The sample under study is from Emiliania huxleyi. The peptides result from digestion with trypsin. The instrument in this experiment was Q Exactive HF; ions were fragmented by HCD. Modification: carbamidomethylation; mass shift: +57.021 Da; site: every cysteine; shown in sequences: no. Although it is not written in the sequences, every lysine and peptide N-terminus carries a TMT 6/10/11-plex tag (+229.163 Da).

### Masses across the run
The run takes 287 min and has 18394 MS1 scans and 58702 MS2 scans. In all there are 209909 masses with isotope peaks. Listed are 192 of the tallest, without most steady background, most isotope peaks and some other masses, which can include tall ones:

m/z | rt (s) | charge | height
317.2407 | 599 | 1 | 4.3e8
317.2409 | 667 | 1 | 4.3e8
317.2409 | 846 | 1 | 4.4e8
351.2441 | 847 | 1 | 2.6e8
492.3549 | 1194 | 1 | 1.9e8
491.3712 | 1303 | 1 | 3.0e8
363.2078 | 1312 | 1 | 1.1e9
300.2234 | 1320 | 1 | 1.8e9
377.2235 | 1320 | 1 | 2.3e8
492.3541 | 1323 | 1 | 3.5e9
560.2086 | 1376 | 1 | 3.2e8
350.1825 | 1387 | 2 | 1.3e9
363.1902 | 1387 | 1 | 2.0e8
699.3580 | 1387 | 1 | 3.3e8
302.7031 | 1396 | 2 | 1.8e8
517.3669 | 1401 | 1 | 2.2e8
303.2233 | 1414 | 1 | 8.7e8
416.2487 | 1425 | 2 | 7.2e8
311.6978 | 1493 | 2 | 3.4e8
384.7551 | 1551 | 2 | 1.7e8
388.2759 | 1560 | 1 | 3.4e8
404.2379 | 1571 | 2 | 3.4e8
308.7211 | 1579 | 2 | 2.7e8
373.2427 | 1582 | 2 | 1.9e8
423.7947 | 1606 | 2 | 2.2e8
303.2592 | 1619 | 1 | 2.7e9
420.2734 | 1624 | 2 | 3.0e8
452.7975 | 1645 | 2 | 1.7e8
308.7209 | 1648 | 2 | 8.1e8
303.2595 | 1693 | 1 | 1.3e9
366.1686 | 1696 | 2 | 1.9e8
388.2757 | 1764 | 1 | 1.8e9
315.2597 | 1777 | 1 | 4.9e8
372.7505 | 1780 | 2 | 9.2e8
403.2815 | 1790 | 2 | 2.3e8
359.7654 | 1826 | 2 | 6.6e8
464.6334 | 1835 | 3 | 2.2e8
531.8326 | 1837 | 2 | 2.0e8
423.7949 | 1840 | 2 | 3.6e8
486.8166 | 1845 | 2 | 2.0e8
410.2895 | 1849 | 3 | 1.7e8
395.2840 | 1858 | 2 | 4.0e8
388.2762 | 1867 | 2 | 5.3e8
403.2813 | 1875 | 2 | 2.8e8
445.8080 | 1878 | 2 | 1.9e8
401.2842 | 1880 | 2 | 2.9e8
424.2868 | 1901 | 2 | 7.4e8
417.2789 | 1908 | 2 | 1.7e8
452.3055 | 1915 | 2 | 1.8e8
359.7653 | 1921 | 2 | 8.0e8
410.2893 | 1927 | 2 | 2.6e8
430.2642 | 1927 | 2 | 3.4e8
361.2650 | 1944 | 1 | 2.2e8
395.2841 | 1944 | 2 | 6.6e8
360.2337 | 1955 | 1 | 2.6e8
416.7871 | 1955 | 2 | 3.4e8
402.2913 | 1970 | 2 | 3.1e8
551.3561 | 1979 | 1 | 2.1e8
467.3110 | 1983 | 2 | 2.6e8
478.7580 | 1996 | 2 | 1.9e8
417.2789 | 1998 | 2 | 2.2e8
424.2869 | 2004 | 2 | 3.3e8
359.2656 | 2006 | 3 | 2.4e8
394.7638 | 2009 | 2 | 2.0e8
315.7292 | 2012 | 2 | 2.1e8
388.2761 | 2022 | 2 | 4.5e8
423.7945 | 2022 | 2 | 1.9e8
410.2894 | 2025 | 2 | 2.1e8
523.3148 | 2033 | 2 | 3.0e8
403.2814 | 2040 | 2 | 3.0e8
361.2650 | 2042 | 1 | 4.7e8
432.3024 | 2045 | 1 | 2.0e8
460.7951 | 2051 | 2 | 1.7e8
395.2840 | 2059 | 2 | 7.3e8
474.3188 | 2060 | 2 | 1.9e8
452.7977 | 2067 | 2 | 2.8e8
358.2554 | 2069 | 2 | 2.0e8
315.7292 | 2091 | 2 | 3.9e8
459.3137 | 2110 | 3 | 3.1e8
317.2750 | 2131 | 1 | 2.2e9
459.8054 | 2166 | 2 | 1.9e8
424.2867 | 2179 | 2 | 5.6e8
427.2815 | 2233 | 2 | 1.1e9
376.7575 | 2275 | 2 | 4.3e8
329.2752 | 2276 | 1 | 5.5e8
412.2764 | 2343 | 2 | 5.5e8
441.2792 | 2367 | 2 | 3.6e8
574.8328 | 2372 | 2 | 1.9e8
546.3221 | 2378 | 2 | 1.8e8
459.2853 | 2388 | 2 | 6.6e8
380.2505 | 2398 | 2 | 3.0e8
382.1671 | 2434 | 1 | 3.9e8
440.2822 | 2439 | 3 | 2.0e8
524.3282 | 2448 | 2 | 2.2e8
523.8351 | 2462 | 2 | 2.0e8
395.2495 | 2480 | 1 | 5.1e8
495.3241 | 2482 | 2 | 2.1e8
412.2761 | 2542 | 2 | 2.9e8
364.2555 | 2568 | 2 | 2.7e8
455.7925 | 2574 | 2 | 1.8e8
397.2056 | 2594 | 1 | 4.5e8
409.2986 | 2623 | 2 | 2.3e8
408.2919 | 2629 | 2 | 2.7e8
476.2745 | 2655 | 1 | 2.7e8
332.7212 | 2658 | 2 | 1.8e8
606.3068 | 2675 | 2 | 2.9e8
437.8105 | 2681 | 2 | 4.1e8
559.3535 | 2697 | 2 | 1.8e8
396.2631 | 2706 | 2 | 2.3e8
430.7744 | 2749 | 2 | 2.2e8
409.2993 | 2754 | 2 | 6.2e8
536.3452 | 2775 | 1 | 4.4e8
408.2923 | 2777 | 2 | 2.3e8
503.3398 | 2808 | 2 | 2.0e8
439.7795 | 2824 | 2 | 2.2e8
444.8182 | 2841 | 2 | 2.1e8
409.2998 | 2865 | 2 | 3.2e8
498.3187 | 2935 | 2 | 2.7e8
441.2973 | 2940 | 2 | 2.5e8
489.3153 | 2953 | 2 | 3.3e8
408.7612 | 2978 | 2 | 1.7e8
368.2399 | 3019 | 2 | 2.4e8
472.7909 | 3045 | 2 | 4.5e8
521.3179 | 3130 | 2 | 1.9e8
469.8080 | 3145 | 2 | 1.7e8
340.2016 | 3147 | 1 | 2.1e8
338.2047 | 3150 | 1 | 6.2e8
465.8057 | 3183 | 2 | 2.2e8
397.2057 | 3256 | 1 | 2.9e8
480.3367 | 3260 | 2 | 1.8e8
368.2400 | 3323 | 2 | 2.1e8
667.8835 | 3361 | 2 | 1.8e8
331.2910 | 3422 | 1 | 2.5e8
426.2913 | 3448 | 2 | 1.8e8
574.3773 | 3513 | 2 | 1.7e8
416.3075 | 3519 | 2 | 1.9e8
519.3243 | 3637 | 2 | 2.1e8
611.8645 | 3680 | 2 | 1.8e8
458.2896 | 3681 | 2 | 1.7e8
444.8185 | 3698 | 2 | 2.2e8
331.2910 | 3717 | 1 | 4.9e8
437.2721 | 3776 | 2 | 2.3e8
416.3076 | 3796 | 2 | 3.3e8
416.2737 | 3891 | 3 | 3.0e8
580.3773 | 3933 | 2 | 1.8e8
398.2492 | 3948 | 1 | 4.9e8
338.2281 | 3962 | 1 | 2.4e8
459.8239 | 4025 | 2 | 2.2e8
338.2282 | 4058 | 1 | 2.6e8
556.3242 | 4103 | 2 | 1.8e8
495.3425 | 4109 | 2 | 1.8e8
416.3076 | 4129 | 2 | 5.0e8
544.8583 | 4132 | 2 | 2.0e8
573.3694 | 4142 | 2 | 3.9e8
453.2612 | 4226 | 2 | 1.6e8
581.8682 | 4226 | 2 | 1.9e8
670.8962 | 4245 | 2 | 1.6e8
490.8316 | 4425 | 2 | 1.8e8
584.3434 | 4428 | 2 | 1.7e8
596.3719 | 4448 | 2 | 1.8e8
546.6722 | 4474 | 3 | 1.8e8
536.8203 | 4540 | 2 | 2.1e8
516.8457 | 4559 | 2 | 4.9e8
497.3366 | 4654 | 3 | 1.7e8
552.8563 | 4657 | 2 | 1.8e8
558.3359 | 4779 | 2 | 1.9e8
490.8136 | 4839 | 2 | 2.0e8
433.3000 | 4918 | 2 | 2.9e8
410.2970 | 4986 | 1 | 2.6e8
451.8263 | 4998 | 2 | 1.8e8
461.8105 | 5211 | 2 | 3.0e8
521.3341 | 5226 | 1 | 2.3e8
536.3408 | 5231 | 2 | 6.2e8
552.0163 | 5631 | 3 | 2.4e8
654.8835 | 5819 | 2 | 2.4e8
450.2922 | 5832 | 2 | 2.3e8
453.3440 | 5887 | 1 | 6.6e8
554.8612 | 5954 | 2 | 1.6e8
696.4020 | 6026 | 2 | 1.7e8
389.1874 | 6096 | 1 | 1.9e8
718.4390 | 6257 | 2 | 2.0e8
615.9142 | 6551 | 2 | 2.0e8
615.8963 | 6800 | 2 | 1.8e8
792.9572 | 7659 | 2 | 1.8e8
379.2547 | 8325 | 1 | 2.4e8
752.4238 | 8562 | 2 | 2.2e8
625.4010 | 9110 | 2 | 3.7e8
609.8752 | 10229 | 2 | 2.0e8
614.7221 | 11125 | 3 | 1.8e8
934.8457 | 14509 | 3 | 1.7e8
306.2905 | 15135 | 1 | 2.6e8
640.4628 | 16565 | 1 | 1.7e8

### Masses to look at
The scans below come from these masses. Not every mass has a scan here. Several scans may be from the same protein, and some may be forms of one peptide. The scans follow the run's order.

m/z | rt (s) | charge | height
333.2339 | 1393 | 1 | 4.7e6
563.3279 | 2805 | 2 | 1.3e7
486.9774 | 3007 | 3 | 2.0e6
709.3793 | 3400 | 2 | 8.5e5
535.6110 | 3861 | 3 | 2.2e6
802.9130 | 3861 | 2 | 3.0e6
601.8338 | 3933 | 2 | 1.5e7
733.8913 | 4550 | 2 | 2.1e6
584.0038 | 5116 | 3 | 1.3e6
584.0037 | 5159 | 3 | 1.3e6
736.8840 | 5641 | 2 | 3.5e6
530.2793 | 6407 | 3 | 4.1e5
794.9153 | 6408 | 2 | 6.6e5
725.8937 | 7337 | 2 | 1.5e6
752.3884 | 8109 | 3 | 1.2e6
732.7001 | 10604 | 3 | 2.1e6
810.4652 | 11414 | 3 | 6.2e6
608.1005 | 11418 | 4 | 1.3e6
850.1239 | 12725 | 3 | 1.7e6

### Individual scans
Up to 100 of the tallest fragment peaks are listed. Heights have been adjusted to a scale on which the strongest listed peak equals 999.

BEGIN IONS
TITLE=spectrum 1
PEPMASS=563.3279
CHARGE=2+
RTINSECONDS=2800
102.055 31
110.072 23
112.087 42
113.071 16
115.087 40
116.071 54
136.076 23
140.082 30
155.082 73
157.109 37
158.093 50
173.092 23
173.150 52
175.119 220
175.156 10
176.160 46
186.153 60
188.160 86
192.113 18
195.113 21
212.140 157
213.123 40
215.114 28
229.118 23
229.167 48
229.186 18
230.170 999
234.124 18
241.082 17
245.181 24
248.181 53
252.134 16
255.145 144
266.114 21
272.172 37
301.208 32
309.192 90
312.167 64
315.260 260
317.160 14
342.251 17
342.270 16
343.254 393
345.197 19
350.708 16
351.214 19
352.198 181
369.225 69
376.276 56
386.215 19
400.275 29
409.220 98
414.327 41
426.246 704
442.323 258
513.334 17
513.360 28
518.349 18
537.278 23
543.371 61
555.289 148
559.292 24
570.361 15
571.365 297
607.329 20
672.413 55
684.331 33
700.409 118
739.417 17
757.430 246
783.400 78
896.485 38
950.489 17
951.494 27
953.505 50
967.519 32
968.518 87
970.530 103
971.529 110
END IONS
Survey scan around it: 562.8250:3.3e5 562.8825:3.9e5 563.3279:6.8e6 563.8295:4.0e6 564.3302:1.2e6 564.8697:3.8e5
Peaks accounted for: 175.12 is y1, 272.17 is y2, 369.23 is y3, 426.25 is y4, 555.29 is y5, 684.33 is y6, 783.40 is y7, 343.25 is b1, 442.32 is b2, 571.37 is b3, 700.41 is b4, 757.43 is b5, 157.11 is y1-H2O, 158.09 is y1-NH3, 255.15 is y2-NH3, 351.21 is y3-H2O, 352.20 is y3-NH3, 409.22 is y4-NH3, 537.28 is y5-H2O, 739.42 is b5-H2O, 315.26 is a1, 414.33 is a2, 543.37 is a3, 672.41 is a4, 155.08 is internal GP, 195.11 is internal PP, 229.12 is internal VE, 252.13 is internal GPP, 102.06 is Imm-E, 112.09 is Imm-R-NH3, 230.17 is intact tag
Proposed peptides:
1. IVEEGPPR: 0.99

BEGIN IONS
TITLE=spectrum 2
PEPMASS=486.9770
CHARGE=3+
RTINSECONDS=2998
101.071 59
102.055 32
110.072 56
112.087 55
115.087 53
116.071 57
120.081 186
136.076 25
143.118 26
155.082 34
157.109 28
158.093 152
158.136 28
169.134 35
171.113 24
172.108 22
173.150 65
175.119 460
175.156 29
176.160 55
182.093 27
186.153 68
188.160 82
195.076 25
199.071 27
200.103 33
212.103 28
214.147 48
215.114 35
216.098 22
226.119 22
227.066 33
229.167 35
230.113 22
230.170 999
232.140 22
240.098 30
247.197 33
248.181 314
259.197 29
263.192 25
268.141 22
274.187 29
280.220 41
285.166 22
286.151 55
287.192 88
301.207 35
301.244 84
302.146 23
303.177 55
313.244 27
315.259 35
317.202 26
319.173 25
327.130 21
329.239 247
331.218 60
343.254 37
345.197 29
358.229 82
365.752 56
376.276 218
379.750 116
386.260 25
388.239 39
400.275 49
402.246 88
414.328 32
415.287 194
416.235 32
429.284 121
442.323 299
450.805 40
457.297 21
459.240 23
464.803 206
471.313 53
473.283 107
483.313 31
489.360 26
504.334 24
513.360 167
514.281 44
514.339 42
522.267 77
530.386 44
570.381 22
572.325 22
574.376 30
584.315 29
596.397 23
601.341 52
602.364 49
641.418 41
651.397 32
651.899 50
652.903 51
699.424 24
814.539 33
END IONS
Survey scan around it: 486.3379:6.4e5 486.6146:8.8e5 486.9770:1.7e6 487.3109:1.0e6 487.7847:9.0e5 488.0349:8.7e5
Peaks accounted for: 175.12 is y1, 232.14 is y2, 319.17 is y3, 602.36 is y6, 379.75 is b3++, 429.28 is b4++, 464.80 is b5++, 514.34 is b6++, 157.11 is y1-H2O, 158.09 is y1-NH3, 215.11 is y2-NH3, 302.15 is y3-NH3, 112.09 is Imm-R-NH3, 230.17 is intact tag
Proposed peptides:
1. KGNVAVLSGR: 0.99

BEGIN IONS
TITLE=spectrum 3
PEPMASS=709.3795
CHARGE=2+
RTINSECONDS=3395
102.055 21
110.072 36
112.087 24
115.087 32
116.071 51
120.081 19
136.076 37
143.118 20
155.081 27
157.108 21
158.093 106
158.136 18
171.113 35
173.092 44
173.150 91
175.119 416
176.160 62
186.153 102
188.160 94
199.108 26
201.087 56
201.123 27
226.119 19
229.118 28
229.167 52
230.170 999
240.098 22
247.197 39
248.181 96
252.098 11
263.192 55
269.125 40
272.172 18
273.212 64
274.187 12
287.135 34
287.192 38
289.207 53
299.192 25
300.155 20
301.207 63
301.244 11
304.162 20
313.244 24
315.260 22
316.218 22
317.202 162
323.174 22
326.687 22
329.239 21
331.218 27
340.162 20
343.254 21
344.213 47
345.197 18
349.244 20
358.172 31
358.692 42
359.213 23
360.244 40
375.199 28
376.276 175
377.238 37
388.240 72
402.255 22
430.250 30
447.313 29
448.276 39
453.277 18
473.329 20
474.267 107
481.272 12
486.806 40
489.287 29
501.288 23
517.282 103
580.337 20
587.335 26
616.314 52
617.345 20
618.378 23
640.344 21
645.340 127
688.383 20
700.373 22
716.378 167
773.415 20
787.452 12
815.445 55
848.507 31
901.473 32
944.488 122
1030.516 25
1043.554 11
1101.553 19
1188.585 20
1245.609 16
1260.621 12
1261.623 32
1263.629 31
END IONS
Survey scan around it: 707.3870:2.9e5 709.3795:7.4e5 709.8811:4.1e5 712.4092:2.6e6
Peaks accounted for: 175.12 is y1, 304.16 is y2, 375.20 is y3, 474.27 is y4, 773.42 is y7, 901.47 is y8, 1030.52 is y9, 1101.55 is y10, 317.20 is b1, 388.24 is b2, 517.28 is b3, 645.34 is b4, 716.38 is b5, 815.45 is b6, 944.49 is b7, 1043.55 is b8, 157.11 is y1-H2O, 158.09 is y1-NH3, 287.14 is y2-NH3, 358.17 is y3-NH3, 289.21 is a1, 360.24 is a2, 489.29 is a3, 617.35 is a4, 688.38 is a5, 787.45 is a6, 700.37 is precursor-H2O++, 300.16 is internal AVE, 102.06 is Imm-E, 112.09 is Imm-R-NH3, 230.17 is intact tag
Proposed peptides:
1. SAEQAVEVAER: 0.99

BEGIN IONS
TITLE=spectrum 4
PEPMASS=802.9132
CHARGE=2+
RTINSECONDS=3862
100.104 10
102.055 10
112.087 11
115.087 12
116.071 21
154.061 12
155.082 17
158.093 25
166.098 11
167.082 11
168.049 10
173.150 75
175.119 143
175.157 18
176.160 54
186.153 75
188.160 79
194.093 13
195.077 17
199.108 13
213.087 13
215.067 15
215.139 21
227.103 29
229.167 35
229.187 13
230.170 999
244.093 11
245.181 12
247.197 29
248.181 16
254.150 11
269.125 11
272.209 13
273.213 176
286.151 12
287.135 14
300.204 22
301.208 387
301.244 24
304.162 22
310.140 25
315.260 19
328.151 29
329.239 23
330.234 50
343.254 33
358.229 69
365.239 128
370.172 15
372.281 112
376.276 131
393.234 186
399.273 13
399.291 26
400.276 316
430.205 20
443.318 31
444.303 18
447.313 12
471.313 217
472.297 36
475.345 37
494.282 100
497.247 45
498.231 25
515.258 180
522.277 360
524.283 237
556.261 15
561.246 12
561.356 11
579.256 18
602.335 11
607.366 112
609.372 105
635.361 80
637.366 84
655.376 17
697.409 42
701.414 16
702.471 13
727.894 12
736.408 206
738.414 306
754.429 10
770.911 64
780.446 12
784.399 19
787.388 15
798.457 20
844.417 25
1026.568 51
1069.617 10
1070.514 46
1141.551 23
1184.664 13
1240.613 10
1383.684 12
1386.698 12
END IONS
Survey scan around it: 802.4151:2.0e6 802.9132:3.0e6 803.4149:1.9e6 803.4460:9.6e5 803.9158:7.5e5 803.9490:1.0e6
Peaks accounted for: 175.12 is y1, 304.16 is y2, 579.26 is y4, 301.21 is b1, 400.28 is b2, 471.31 is b3, 697.41 is b5, 798.46 is b6, 1026.57 is b8, 158.09 is y1-NH3, 286.15 is y2-H2O, 287.14 is y2-NH3, 515.26 is y4-CH4SO, 561.25 is y4-H2O, 844.42 is y7-CH4SO, 1070.51 is y9-CH4SO, 1141.55 is y10-CH4SO, 1240.61 is y11-CH4SO, 780.45 is b6-H2O, 273.21 is a1, 372.28 is a2, 443.32 is a3, 770.91 is precursor-CH4SO++, 310.14 is internal PET-H2O, 328.15 is internal PET, 556.26 is internal PETLD, 102.06 is Imm-E, 112.09 is Imm-R-NH3, 230.17 is intact tag
Proposed peptides:
1. AVAPETLDQM(ox)ER: 0.99

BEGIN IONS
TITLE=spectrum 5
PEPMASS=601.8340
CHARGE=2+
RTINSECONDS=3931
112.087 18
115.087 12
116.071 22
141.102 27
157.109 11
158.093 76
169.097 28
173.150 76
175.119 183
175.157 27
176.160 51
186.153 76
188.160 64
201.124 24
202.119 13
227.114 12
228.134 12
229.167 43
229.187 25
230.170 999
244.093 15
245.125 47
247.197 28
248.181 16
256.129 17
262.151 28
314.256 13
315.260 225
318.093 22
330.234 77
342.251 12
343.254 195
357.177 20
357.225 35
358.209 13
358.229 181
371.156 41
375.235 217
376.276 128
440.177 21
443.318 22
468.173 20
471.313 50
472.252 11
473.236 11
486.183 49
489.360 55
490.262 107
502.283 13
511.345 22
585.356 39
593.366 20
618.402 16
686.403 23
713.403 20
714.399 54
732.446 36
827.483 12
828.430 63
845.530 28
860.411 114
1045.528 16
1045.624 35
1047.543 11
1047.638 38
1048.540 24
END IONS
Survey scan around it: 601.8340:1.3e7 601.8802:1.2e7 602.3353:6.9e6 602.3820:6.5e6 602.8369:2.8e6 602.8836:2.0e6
Peaks accounted for: 175.12 is y1, 262.15 is y2, 375.24 is y3, 490.26 is y4, 860.41 is y8, 343.25 is b1, 511.35 is b3, 713.40 is b5, 828.43 is b6, 157.11 is y1-H2O, 158.09 is y1-NH3, 245.13 is y2-NH3, 357.23 is y3-H2O, 358.21 is y3-NH3, 472.25 is y4-H2O, 473.24 is y4-NH3, 315.26 is a1, 256.13 is internal PAS, 318.09 is internal SDD, 371.16 is internal PASD, 486.18 is internal PASDD, 112.09 is Imm-R-NH3, 230.17 is intact tag
Proposed peptides:
1. LPASDDISR: 0.99

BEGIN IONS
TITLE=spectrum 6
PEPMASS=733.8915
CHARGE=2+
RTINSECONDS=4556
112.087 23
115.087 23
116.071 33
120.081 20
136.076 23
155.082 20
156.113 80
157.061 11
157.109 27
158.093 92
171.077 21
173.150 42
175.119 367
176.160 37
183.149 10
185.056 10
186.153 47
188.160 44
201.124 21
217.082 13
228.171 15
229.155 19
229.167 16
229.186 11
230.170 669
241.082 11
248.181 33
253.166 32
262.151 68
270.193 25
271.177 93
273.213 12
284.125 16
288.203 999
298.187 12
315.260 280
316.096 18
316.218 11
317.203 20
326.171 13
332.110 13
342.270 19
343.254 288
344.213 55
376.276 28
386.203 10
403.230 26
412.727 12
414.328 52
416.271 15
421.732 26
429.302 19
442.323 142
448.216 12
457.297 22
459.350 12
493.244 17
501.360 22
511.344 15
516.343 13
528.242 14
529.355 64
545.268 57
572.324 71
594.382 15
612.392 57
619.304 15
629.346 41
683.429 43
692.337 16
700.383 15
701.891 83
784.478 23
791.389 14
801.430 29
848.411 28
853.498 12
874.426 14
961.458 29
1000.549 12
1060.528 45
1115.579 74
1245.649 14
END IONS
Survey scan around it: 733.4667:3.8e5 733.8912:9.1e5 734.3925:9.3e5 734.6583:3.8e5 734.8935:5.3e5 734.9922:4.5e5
Peaks accounted for: 175.12 is y1, 288.20 is y2, 403.23 is y3, 619.30 is y5, 791.39 is y7, 343.25 is b1, 442.32 is b2, 529.36 is b3, 157.11 is y1-H2O, 158.09 is y1-NH3, 270.19 is y2-H2O, 271.18 is y2-NH3, 386.20 is y3-NH3, 874.43 is y8-CH4SO, 961.46 is y9-CH4SO, 1060.53 is y10-CH4SO, 511.34 is b3-H2O, 612.39 is b4-CH4SO, 683.43 is b5-CH4SO, 784.48 is b6-CH4SO, 1000.55 is b8-CH4SO, 1115.58 is b9-CH4SO, 315.26 is a1, 414.33 is a2, 501.36 is a3, 701.89 is precursor-CH4SO++, 217.08 is internal SE, 332.11 is internal SED, 112.09 is Imm-R-NH3, 230.17 is intact tag
Proposed peptides:
1. IVSM(ox)ATSEDIR: 0.99

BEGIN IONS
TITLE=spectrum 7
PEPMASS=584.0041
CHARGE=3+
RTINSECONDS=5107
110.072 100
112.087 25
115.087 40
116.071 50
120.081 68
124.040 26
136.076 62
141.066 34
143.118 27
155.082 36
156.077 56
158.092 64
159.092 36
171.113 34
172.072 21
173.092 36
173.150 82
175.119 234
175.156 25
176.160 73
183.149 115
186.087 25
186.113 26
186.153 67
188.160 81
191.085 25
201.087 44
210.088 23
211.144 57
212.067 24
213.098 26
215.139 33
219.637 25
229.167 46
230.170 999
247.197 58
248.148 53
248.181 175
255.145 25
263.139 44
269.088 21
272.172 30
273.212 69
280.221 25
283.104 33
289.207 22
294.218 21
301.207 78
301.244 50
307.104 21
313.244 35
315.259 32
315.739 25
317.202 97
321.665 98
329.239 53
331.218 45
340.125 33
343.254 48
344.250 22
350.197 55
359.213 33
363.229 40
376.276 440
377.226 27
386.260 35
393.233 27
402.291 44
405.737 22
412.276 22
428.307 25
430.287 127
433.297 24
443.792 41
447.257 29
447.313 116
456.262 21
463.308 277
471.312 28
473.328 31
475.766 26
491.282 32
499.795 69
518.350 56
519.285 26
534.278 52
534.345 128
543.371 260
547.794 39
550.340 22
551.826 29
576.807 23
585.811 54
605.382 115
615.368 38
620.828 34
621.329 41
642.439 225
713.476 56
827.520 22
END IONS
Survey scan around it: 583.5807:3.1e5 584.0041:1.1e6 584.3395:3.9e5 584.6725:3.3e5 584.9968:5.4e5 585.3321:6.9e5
Peaks accounted for: 376.28 is y1, 463.31 is y2, 534.35 is y3, 605.38 is y4, 317.20 is b1, 430.29 is b2, 543.37 is b3, 642.44 is b4, 713.48 is b5, 827.52 is b6, 412.28 is b2-H2O, 289.21 is a1, 402.29 is a2, 230.17 is intact tag
Proposed peptides:
1. SILVANNGM(ox)AASK: 0.99

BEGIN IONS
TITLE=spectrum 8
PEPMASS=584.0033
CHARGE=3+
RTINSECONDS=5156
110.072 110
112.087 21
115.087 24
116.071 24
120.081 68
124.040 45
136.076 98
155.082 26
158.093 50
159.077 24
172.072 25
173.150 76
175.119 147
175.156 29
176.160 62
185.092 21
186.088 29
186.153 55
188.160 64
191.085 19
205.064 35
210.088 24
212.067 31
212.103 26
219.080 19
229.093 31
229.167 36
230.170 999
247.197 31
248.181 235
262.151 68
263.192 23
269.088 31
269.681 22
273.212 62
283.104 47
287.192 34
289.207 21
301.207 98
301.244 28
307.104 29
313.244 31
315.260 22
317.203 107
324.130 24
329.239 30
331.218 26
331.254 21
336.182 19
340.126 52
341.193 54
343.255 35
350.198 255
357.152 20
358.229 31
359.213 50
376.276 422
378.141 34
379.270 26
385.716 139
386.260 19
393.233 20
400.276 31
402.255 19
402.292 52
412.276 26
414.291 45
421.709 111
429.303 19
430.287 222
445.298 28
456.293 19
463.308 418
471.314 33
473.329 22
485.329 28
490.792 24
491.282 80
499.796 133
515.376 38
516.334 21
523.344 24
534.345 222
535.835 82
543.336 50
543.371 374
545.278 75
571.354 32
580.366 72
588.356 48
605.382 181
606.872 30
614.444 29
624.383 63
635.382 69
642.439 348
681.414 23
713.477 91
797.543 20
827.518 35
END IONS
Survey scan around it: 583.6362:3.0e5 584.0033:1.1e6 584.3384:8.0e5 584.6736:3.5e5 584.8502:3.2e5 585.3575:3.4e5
The same precursor as scan 7. Shared peaks include that scan's b3, b4, b5, b6, y1, y2, y3 and y4.
Peaks accounted for: 376.28 is y1, 463.31 is y2, 534.35 is y3, 605.38 is y4, 317.20 is b1, 430.29 is b2, 543.37 is b3, 642.44 is b4, 713.48 is b5, 827.52 is b6, 445.30 is y2-H2O, 516.33 is y3-H2O, 588.36 is y4-NH3, 412.28 is b2-H2O, 289.21 is a1, 402.29 is a2, 515.38 is a3, 614.44 is a4, 357.15 is internal ANNG, 230.17 is intact tag
Proposed peptides:
1. SILVANNGM(ox)AASK: 0.99

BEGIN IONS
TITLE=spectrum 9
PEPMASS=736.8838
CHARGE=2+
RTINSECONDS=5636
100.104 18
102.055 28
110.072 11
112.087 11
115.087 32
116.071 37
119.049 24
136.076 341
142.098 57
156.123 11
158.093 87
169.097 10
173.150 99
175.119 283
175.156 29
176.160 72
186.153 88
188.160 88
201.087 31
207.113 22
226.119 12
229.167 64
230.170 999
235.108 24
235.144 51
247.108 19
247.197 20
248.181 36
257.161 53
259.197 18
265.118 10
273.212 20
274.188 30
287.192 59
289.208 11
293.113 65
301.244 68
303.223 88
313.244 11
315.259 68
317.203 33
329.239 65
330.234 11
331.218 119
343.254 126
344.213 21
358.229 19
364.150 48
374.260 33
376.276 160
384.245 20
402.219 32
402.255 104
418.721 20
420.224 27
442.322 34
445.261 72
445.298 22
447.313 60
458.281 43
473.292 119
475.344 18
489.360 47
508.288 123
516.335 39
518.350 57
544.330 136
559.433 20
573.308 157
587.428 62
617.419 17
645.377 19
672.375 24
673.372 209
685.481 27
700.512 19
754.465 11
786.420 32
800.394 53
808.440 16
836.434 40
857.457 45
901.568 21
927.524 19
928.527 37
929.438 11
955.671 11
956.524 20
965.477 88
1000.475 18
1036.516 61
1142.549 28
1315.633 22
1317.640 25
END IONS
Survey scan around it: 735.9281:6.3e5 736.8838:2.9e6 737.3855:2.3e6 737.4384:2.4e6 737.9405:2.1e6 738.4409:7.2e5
Peaks accounted for: 175.12 is y1, 274.19 is y2, 508.29 is y4, 800.39 is y6, 929.44 is y7, 1000.48 is y8, 1142.55 is y10, 331.22 is b1, 402.26 is b2, 473.29 is b3, 544.33 is b4, 673.37 is b5, 836.43 is b6, 965.48 is b7, 1036.52 is b8, 158.09 is y1-NH3, 257.16 is y2-NH3, 420.22 is y3-NH3, 384.25 is b2-H2O, 303.22 is a1, 374.26 is a2, 445.30 is a3, 516.34 is a4, 645.38 is a5, 808.44 is a6, 364.15 is internal AEY, 102.06 is Imm-E, 112.09 is Imm-R-NH3, 136.08 is Imm-Y, 230.17 is intact tag
Proposed peptides:
1. TAAAEYEAYVR: 0.99

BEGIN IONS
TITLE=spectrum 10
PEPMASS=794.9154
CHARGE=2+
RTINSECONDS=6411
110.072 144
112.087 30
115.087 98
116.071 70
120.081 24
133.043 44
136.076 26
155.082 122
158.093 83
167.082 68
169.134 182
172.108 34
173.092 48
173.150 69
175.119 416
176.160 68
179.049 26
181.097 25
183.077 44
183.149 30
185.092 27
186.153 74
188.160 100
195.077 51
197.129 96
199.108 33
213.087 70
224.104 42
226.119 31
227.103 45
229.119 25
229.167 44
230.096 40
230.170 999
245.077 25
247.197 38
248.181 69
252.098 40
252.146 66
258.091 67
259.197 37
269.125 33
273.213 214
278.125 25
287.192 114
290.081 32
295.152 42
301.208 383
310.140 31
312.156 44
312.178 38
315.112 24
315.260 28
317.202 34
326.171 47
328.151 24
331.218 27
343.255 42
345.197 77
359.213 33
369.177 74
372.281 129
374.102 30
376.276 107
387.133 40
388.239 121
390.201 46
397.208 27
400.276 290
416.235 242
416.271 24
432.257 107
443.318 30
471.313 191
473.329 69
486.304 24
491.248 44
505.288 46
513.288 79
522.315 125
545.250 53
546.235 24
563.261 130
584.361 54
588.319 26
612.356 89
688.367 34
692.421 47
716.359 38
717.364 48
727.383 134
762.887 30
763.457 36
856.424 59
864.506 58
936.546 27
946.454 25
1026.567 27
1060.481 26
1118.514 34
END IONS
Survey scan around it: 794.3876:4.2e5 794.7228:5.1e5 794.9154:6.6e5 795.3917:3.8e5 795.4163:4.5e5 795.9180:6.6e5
Relative to scan 4, this peptide measures about 16.00 Da lighter. The peaks in common include that scan's b1, b2, b3, b8 and y1. Moved by the same mass: that scan's y4 to 563.26.
Peaks accounted for: 175.12 is y1, 563.26 is y4, 1118.51 is y9, 301.21 is b1, 400.28 is b2, 471.31 is b3, 1026.57 is b8, 158.09 is y1-NH3, 545.25 is y4-H2O, 546.24 is y4-NH3, 273.21 is a1, 372.28 is a2, 443.32 is a3, 310.14 is internal PET-H2O, 328.15 is internal PET, 397.21 is internal VAPE, 112.09 is Imm-R-NH3, 230.17 is intact tag
Proposed peptides:
1. AVAPETLDQMER: 0.90

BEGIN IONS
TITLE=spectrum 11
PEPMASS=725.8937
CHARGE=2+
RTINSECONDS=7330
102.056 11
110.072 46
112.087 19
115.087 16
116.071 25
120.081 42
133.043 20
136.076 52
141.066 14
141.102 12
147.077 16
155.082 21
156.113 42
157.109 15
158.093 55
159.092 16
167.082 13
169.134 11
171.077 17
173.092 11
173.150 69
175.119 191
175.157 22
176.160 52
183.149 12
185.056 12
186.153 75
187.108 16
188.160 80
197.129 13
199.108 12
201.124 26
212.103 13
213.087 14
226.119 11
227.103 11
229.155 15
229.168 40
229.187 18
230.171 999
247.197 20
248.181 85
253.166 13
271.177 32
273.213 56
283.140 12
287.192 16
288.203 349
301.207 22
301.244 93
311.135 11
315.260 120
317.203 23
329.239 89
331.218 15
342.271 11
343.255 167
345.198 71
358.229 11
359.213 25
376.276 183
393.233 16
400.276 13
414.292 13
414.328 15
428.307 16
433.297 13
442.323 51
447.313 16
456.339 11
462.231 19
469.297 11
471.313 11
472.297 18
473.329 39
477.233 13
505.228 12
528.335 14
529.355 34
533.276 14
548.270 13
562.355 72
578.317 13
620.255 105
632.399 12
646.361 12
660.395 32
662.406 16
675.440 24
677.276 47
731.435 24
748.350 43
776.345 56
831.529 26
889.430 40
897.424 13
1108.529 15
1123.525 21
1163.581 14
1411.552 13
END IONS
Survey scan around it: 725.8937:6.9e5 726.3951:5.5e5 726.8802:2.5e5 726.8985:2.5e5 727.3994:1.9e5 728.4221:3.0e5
Against scan 6, the neutral mass is about 16.00 Da lighter. Shared peaks include that scan's b1, b2, b3, y1 and y2.
Peaks accounted for: 175.12 is y1, 288.20 is y2, 1108.53 is y10, 343.26 is b1, 442.32 is b2, 529.36 is b3, 660.40 is b4, 731.44 is b5, 1163.58 is b9, 157.11 is y1-H2O, 158.09 is y1-NH3, 271.18 is y2-NH3, 315.26 is a1, 414.33 is a2, 632.40 is a4, 102.06 is Imm-E, 112.09 is Imm-R-NH3, 230.17 is intact tag
Proposed peptides:
1. IVSMATSEDIR: 0.99

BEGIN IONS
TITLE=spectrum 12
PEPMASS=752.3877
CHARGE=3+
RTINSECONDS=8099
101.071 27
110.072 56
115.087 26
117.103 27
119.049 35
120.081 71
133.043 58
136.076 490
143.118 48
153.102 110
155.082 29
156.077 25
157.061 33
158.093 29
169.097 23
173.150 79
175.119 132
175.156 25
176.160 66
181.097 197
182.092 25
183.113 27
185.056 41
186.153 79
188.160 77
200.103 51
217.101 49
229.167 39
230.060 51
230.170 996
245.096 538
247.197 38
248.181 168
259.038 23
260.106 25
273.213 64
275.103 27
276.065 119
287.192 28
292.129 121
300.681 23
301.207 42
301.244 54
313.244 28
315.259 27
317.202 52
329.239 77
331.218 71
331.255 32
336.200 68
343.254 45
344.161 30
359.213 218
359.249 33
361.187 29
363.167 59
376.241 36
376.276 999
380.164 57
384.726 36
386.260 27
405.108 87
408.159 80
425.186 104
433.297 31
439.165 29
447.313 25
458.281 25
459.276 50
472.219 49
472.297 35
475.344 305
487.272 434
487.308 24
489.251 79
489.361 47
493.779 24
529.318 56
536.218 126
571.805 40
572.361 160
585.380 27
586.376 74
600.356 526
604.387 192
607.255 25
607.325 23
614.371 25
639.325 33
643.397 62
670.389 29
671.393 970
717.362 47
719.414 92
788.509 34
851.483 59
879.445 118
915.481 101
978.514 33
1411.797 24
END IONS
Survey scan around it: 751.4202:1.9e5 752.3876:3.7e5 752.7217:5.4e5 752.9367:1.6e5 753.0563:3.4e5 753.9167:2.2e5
Peaks accounted for: 376.28 is y1, 475.34 is y2, 604.39 is y3, 719.41 is y4, 879.45 is y5, 978.51 is y6, 359.21 is b1, 487.27 is b2, 600.36 is b3, 671.39 is b4, 915.48 is b6, 359.25 is y1-NH3, 586.38 is y3-H2O, 851.48 is b6-CH4SO, 331.22 is a1, 459.28 is a2, 572.36 is a3, 643.40 is a4, 169.10 is internal AP, 200.10 is internal QA, 217.10 is internal PM(ox)-CO, 245.10 is internal PM(ox), 260.11 is internal VC, 276.07 is internal CD, 292.13 is internal YQ, 363.17 is internal YQA, 405.11 is internal CDE, 408.16 is internal PM(ox)Y, 439.17 is internal M(ox)YQ, 536.22 is internal PM(ox)YQ, 607.26 is internal PM(ox)YQA, 101.07 is Imm-Q, 133.04 is Imm-C(cam), 136.08 is Imm-Y, 230.17 is intact tag
Proposed peptides:
1. EQIAPM(ox)YQAVCDEVK: 0.99

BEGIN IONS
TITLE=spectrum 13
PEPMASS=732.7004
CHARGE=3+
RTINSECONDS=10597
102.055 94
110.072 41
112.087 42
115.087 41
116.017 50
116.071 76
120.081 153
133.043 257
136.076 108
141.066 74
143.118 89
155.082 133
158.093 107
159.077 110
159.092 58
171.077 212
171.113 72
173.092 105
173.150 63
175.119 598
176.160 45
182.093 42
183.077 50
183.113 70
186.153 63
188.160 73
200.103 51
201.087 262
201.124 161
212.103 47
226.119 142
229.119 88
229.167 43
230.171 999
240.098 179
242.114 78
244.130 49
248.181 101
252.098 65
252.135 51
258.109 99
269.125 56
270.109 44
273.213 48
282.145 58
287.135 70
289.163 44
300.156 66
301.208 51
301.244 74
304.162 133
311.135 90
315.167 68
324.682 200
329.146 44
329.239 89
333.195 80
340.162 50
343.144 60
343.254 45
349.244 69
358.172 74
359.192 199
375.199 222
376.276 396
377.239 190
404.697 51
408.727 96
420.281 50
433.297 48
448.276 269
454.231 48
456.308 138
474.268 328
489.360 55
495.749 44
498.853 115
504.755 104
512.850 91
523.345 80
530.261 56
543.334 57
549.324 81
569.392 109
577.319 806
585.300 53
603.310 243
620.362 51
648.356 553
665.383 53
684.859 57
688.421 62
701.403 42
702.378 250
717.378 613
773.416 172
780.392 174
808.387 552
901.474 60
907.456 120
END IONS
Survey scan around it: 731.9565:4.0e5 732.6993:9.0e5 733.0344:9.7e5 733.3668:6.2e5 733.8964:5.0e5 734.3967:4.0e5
Compared with scan 3, the neutral mass is about 778.33 Da heavier. Recurring here: scan 3's y1, y2, y3, y4, y7 and y8.
Peaks accounted for: 175.12 is y1, 304.16 is y2, 375.20 is y3, 474.27 is y4, 603.31 is y5, 702.38 is y6, 773.42 is y7, 901.47 is y8, 377.24 is b1, 448.28 is b2, 577.32 is b3, 648.36 is b4, 808.39 is b5, 907.46 is b6, 158.09 is y1-NH3, 287.14 is y2-NH3, 358.17 is y3-NH3, 585.30 is y5-H2O, 349.24 is a1, 420.28 is a2, 549.32 is a3, 620.36 is a4, 780.39 is a5, 282.15 is internal AVE-H2O, 300.16 is internal AVE, 311.14 is internal AEQ-H2O, 329.15 is internal AEQ, 359.19 is internal VTSA, 102.06 is Imm-E, 112.09 is Imm-R-NH3, 120.08 is Imm-F, 133.04 is Imm-C(cam), 230.17 is intact tag
Proposed peptides:
1. FAEACVTSAEQAVEVAER: 0.99

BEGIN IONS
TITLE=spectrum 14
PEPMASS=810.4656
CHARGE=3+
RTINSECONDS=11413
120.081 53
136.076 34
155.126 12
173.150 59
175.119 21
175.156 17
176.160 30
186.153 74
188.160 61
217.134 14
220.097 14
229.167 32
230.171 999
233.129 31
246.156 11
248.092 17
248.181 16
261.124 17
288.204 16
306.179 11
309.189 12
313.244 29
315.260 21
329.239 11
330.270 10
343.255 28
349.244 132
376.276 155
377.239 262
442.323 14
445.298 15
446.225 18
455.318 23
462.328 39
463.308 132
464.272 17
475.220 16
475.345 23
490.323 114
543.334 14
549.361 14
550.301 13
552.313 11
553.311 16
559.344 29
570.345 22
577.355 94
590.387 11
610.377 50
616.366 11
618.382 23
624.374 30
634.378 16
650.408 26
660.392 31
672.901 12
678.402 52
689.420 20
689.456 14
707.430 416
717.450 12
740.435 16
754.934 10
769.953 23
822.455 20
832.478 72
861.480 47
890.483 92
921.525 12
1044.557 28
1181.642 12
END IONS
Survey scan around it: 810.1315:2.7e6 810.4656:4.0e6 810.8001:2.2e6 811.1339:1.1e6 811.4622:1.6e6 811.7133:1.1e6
Peaks accounted for: 376.28 is y1, 463.31 is y2, 610.38 is y3, 707.43 is y4, 822.46 is y5, 921.53 is y6, 1181.64 is y8, 769.95 is y9++, 377.24 is b1, 490.32 is b2, 577.36 is b3, 678.40 is b4, 890.48 is b6, 624.37 is b7++, 672.90 is b8++, 861.48 is b11++, 445.30 is y2-H2O, 689.42 is y4-H2O, 559.34 is b3-H2O, 660.39 is b4-H2O, 349.24 is a1, 462.33 is a2, 549.36 is a3, 650.41 is a4, 233.13 is internal PY-CO, 261.12 is internal PY, 455.32 is internal KP, 475.22 is internal PYVD, 570.35 is internal PDK, 618.38 is internal KPY, 717.45 is internal KPYV, 120.08 is Imm-F, 136.08 is Imm-Y, 230.17 is intact tag
Proposed peptides:
1. FLSTPDKPYVDPFSK with an M+1 precursor: 0.99

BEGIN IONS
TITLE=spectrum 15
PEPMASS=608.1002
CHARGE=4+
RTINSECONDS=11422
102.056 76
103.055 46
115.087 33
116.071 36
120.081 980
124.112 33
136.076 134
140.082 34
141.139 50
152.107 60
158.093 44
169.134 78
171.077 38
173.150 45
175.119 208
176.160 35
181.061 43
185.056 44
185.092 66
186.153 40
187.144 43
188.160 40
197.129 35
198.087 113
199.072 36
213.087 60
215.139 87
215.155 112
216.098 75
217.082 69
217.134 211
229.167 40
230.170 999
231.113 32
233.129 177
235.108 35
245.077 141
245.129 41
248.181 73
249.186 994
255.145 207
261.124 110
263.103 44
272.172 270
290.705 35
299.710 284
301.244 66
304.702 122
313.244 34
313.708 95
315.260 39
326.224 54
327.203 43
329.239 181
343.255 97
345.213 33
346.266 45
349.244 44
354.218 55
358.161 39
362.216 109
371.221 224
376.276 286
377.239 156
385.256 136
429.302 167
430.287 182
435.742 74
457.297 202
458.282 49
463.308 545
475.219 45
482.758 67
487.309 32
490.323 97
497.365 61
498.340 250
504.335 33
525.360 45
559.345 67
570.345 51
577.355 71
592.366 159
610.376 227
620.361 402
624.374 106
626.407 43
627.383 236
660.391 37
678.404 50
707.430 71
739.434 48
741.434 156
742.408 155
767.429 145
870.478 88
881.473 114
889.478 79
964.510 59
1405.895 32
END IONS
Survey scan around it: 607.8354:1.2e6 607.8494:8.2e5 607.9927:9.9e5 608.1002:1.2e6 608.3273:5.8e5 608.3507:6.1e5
Peaks accounted for: 376.28 is y1, 463.31 is y2, 610.38 is y3, 707.43 is y4, 354.22 is y4++, 377.24 is b1, 490.32 is b2, 577.36 is b3, 678.40 is b4, 624.37 is b7++, 592.37 is y3-H2O, 345.21 is y4-H2O++, 559.35 is b3-H2O, 660.39 is b4-H2O, 349.24 is a1, 475.22 is internal PYVD, 570.35 is internal PDK, 120.08 is Imm-F, 136.08 is Imm-Y, 230.17 is intact tag
Proposed peptides:
1. FLSTPDKPYVDPFSK with an M+1 precursor: 0.99

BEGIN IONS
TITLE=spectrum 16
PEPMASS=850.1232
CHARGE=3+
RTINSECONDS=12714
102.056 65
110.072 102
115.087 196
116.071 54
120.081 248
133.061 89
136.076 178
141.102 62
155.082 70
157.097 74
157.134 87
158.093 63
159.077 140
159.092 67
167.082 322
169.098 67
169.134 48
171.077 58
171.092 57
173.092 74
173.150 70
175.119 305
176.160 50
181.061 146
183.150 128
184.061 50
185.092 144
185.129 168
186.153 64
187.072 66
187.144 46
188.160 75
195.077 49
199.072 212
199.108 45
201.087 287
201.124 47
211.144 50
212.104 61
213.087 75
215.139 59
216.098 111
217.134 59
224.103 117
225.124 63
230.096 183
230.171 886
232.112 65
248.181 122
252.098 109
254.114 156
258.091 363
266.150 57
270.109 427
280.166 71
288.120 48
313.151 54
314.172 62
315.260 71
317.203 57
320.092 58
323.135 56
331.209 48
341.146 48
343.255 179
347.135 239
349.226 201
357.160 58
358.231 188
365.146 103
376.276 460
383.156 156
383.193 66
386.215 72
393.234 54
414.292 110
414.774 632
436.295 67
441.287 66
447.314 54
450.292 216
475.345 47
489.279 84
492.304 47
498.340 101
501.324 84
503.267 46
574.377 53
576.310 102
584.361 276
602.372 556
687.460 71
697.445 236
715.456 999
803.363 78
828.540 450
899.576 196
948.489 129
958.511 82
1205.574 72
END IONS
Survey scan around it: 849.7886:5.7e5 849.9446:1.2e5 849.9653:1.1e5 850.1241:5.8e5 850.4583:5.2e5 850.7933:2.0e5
Peaks accounted for: 175.12 is y1, 331.21 is y3, 489.28 is y5, 576.31 is y6, 948.49 is y9, 1205.57 is y11, 343.26 is b1, 414.29 is b2, 501.32 is b3, 602.37 is b4, 715.46 is b5, 828.54 is b6, 899.58 is b7, 158.09 is y1-NH3, 584.36 is b4-H2O, 697.45 is b5-H2O, 315.26 is a1, 574.38 is a4, 687.46 is a5, 216.10 is internal SAG, 270.11 is internal AES-H2O, 288.12 is internal AES, 314.17 is internal IAE, 357.16 is internal VPC, 102.06 is Imm-E, 159.09 is Imm-W, 230.17 is intact tag
Proposed peptides:
1. IASTIIAESAGVPCVSWSGTGVR with an M+1 precursor: 0.99

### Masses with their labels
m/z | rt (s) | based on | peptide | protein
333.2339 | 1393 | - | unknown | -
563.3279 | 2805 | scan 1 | IVEEGPPR | Acetyl-CoA carboxylase (A0A7S3S6L0)
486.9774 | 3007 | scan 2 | KGNVAVLSGR | Acetyl-CoA carboxylase (A0A7S3S6L0)
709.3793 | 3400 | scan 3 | SAEQAVEVAER | Acetyl-CoA carboxylase (A0A7S3S6L0)
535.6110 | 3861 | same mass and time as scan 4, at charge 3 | AVAPETLDQM(ox)ER | Acetyl-CoA carboxylase (A0A7S3S6L0)
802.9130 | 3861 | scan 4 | AVAPETLDQM(ox)ER | Acetyl-CoA carboxylase (A0A7S3S6L0)
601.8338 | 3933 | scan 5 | LPASDDISR | Acetyl-CoA carboxylase (A0A7S3S6L0)
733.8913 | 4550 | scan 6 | IVSM(ox)ATSEDIR | Acetyl-CoA carboxylase (A0A7S3S6L0)
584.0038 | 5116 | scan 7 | SILVANNGM(ox)AASK | Acetyl-CoA carboxylase (A0A7S3S6L0)
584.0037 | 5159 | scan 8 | SILVANNGM(ox)AASK | Acetyl-CoA carboxylase (A0A7S3S6L0)
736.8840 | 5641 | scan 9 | TAAAEYEAYVR | Acetyl-CoA carboxylase (A0A7S3S6L0)
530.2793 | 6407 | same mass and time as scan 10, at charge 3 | AVAPETLDQMER | Acetyl-CoA carboxylase (A0A7S3S6L0)
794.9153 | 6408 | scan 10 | AVAPETLDQMER | Acetyl-CoA carboxylase (A0A7S3S6L0)
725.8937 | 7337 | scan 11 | IVSMATSEDIR | Acetyl-CoA carboxylase (A0A7S3S6L0)
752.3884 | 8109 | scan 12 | EQIAPM(ox)YQAVCDEVK | Acetyl-CoA carboxylase (A0A7S3S6L0)
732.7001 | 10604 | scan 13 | FAEACVTSAEQAVEVAER | Acetyl-CoA carboxylase (A0A7S3S6L0)
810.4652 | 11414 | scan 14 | FLSTPDKPYVDPFSK with an M+1 precursor | Acetyl-CoA carboxylase (A0A7S3S6L0)
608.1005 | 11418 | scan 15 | FLSTPDKPYVDPFSK with an M+1 precursor | Acetyl-CoA carboxylase (A0A7S3S6L0)
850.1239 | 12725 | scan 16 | IASTIIAESAGVPCVSWSGTGVR with an M+1 precursor | Acetyl-CoA carboxylase (A0A7S3S6L0)

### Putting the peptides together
- Scans 1, 2, 3, 4, 5, 6, 7, 8, 9, 10, 11, 12, 13, 14, 15 and 16: 12 peptides of Acetyl-CoA carboxylase (EHUX00137_LOCUS14817, A0A7S3S6L0). These scans cover residues 2-12, 22-34, 55-65, 146-168, 184-201, 226-240, 265-274, 285-304 and 372-395 of its 2165 residues.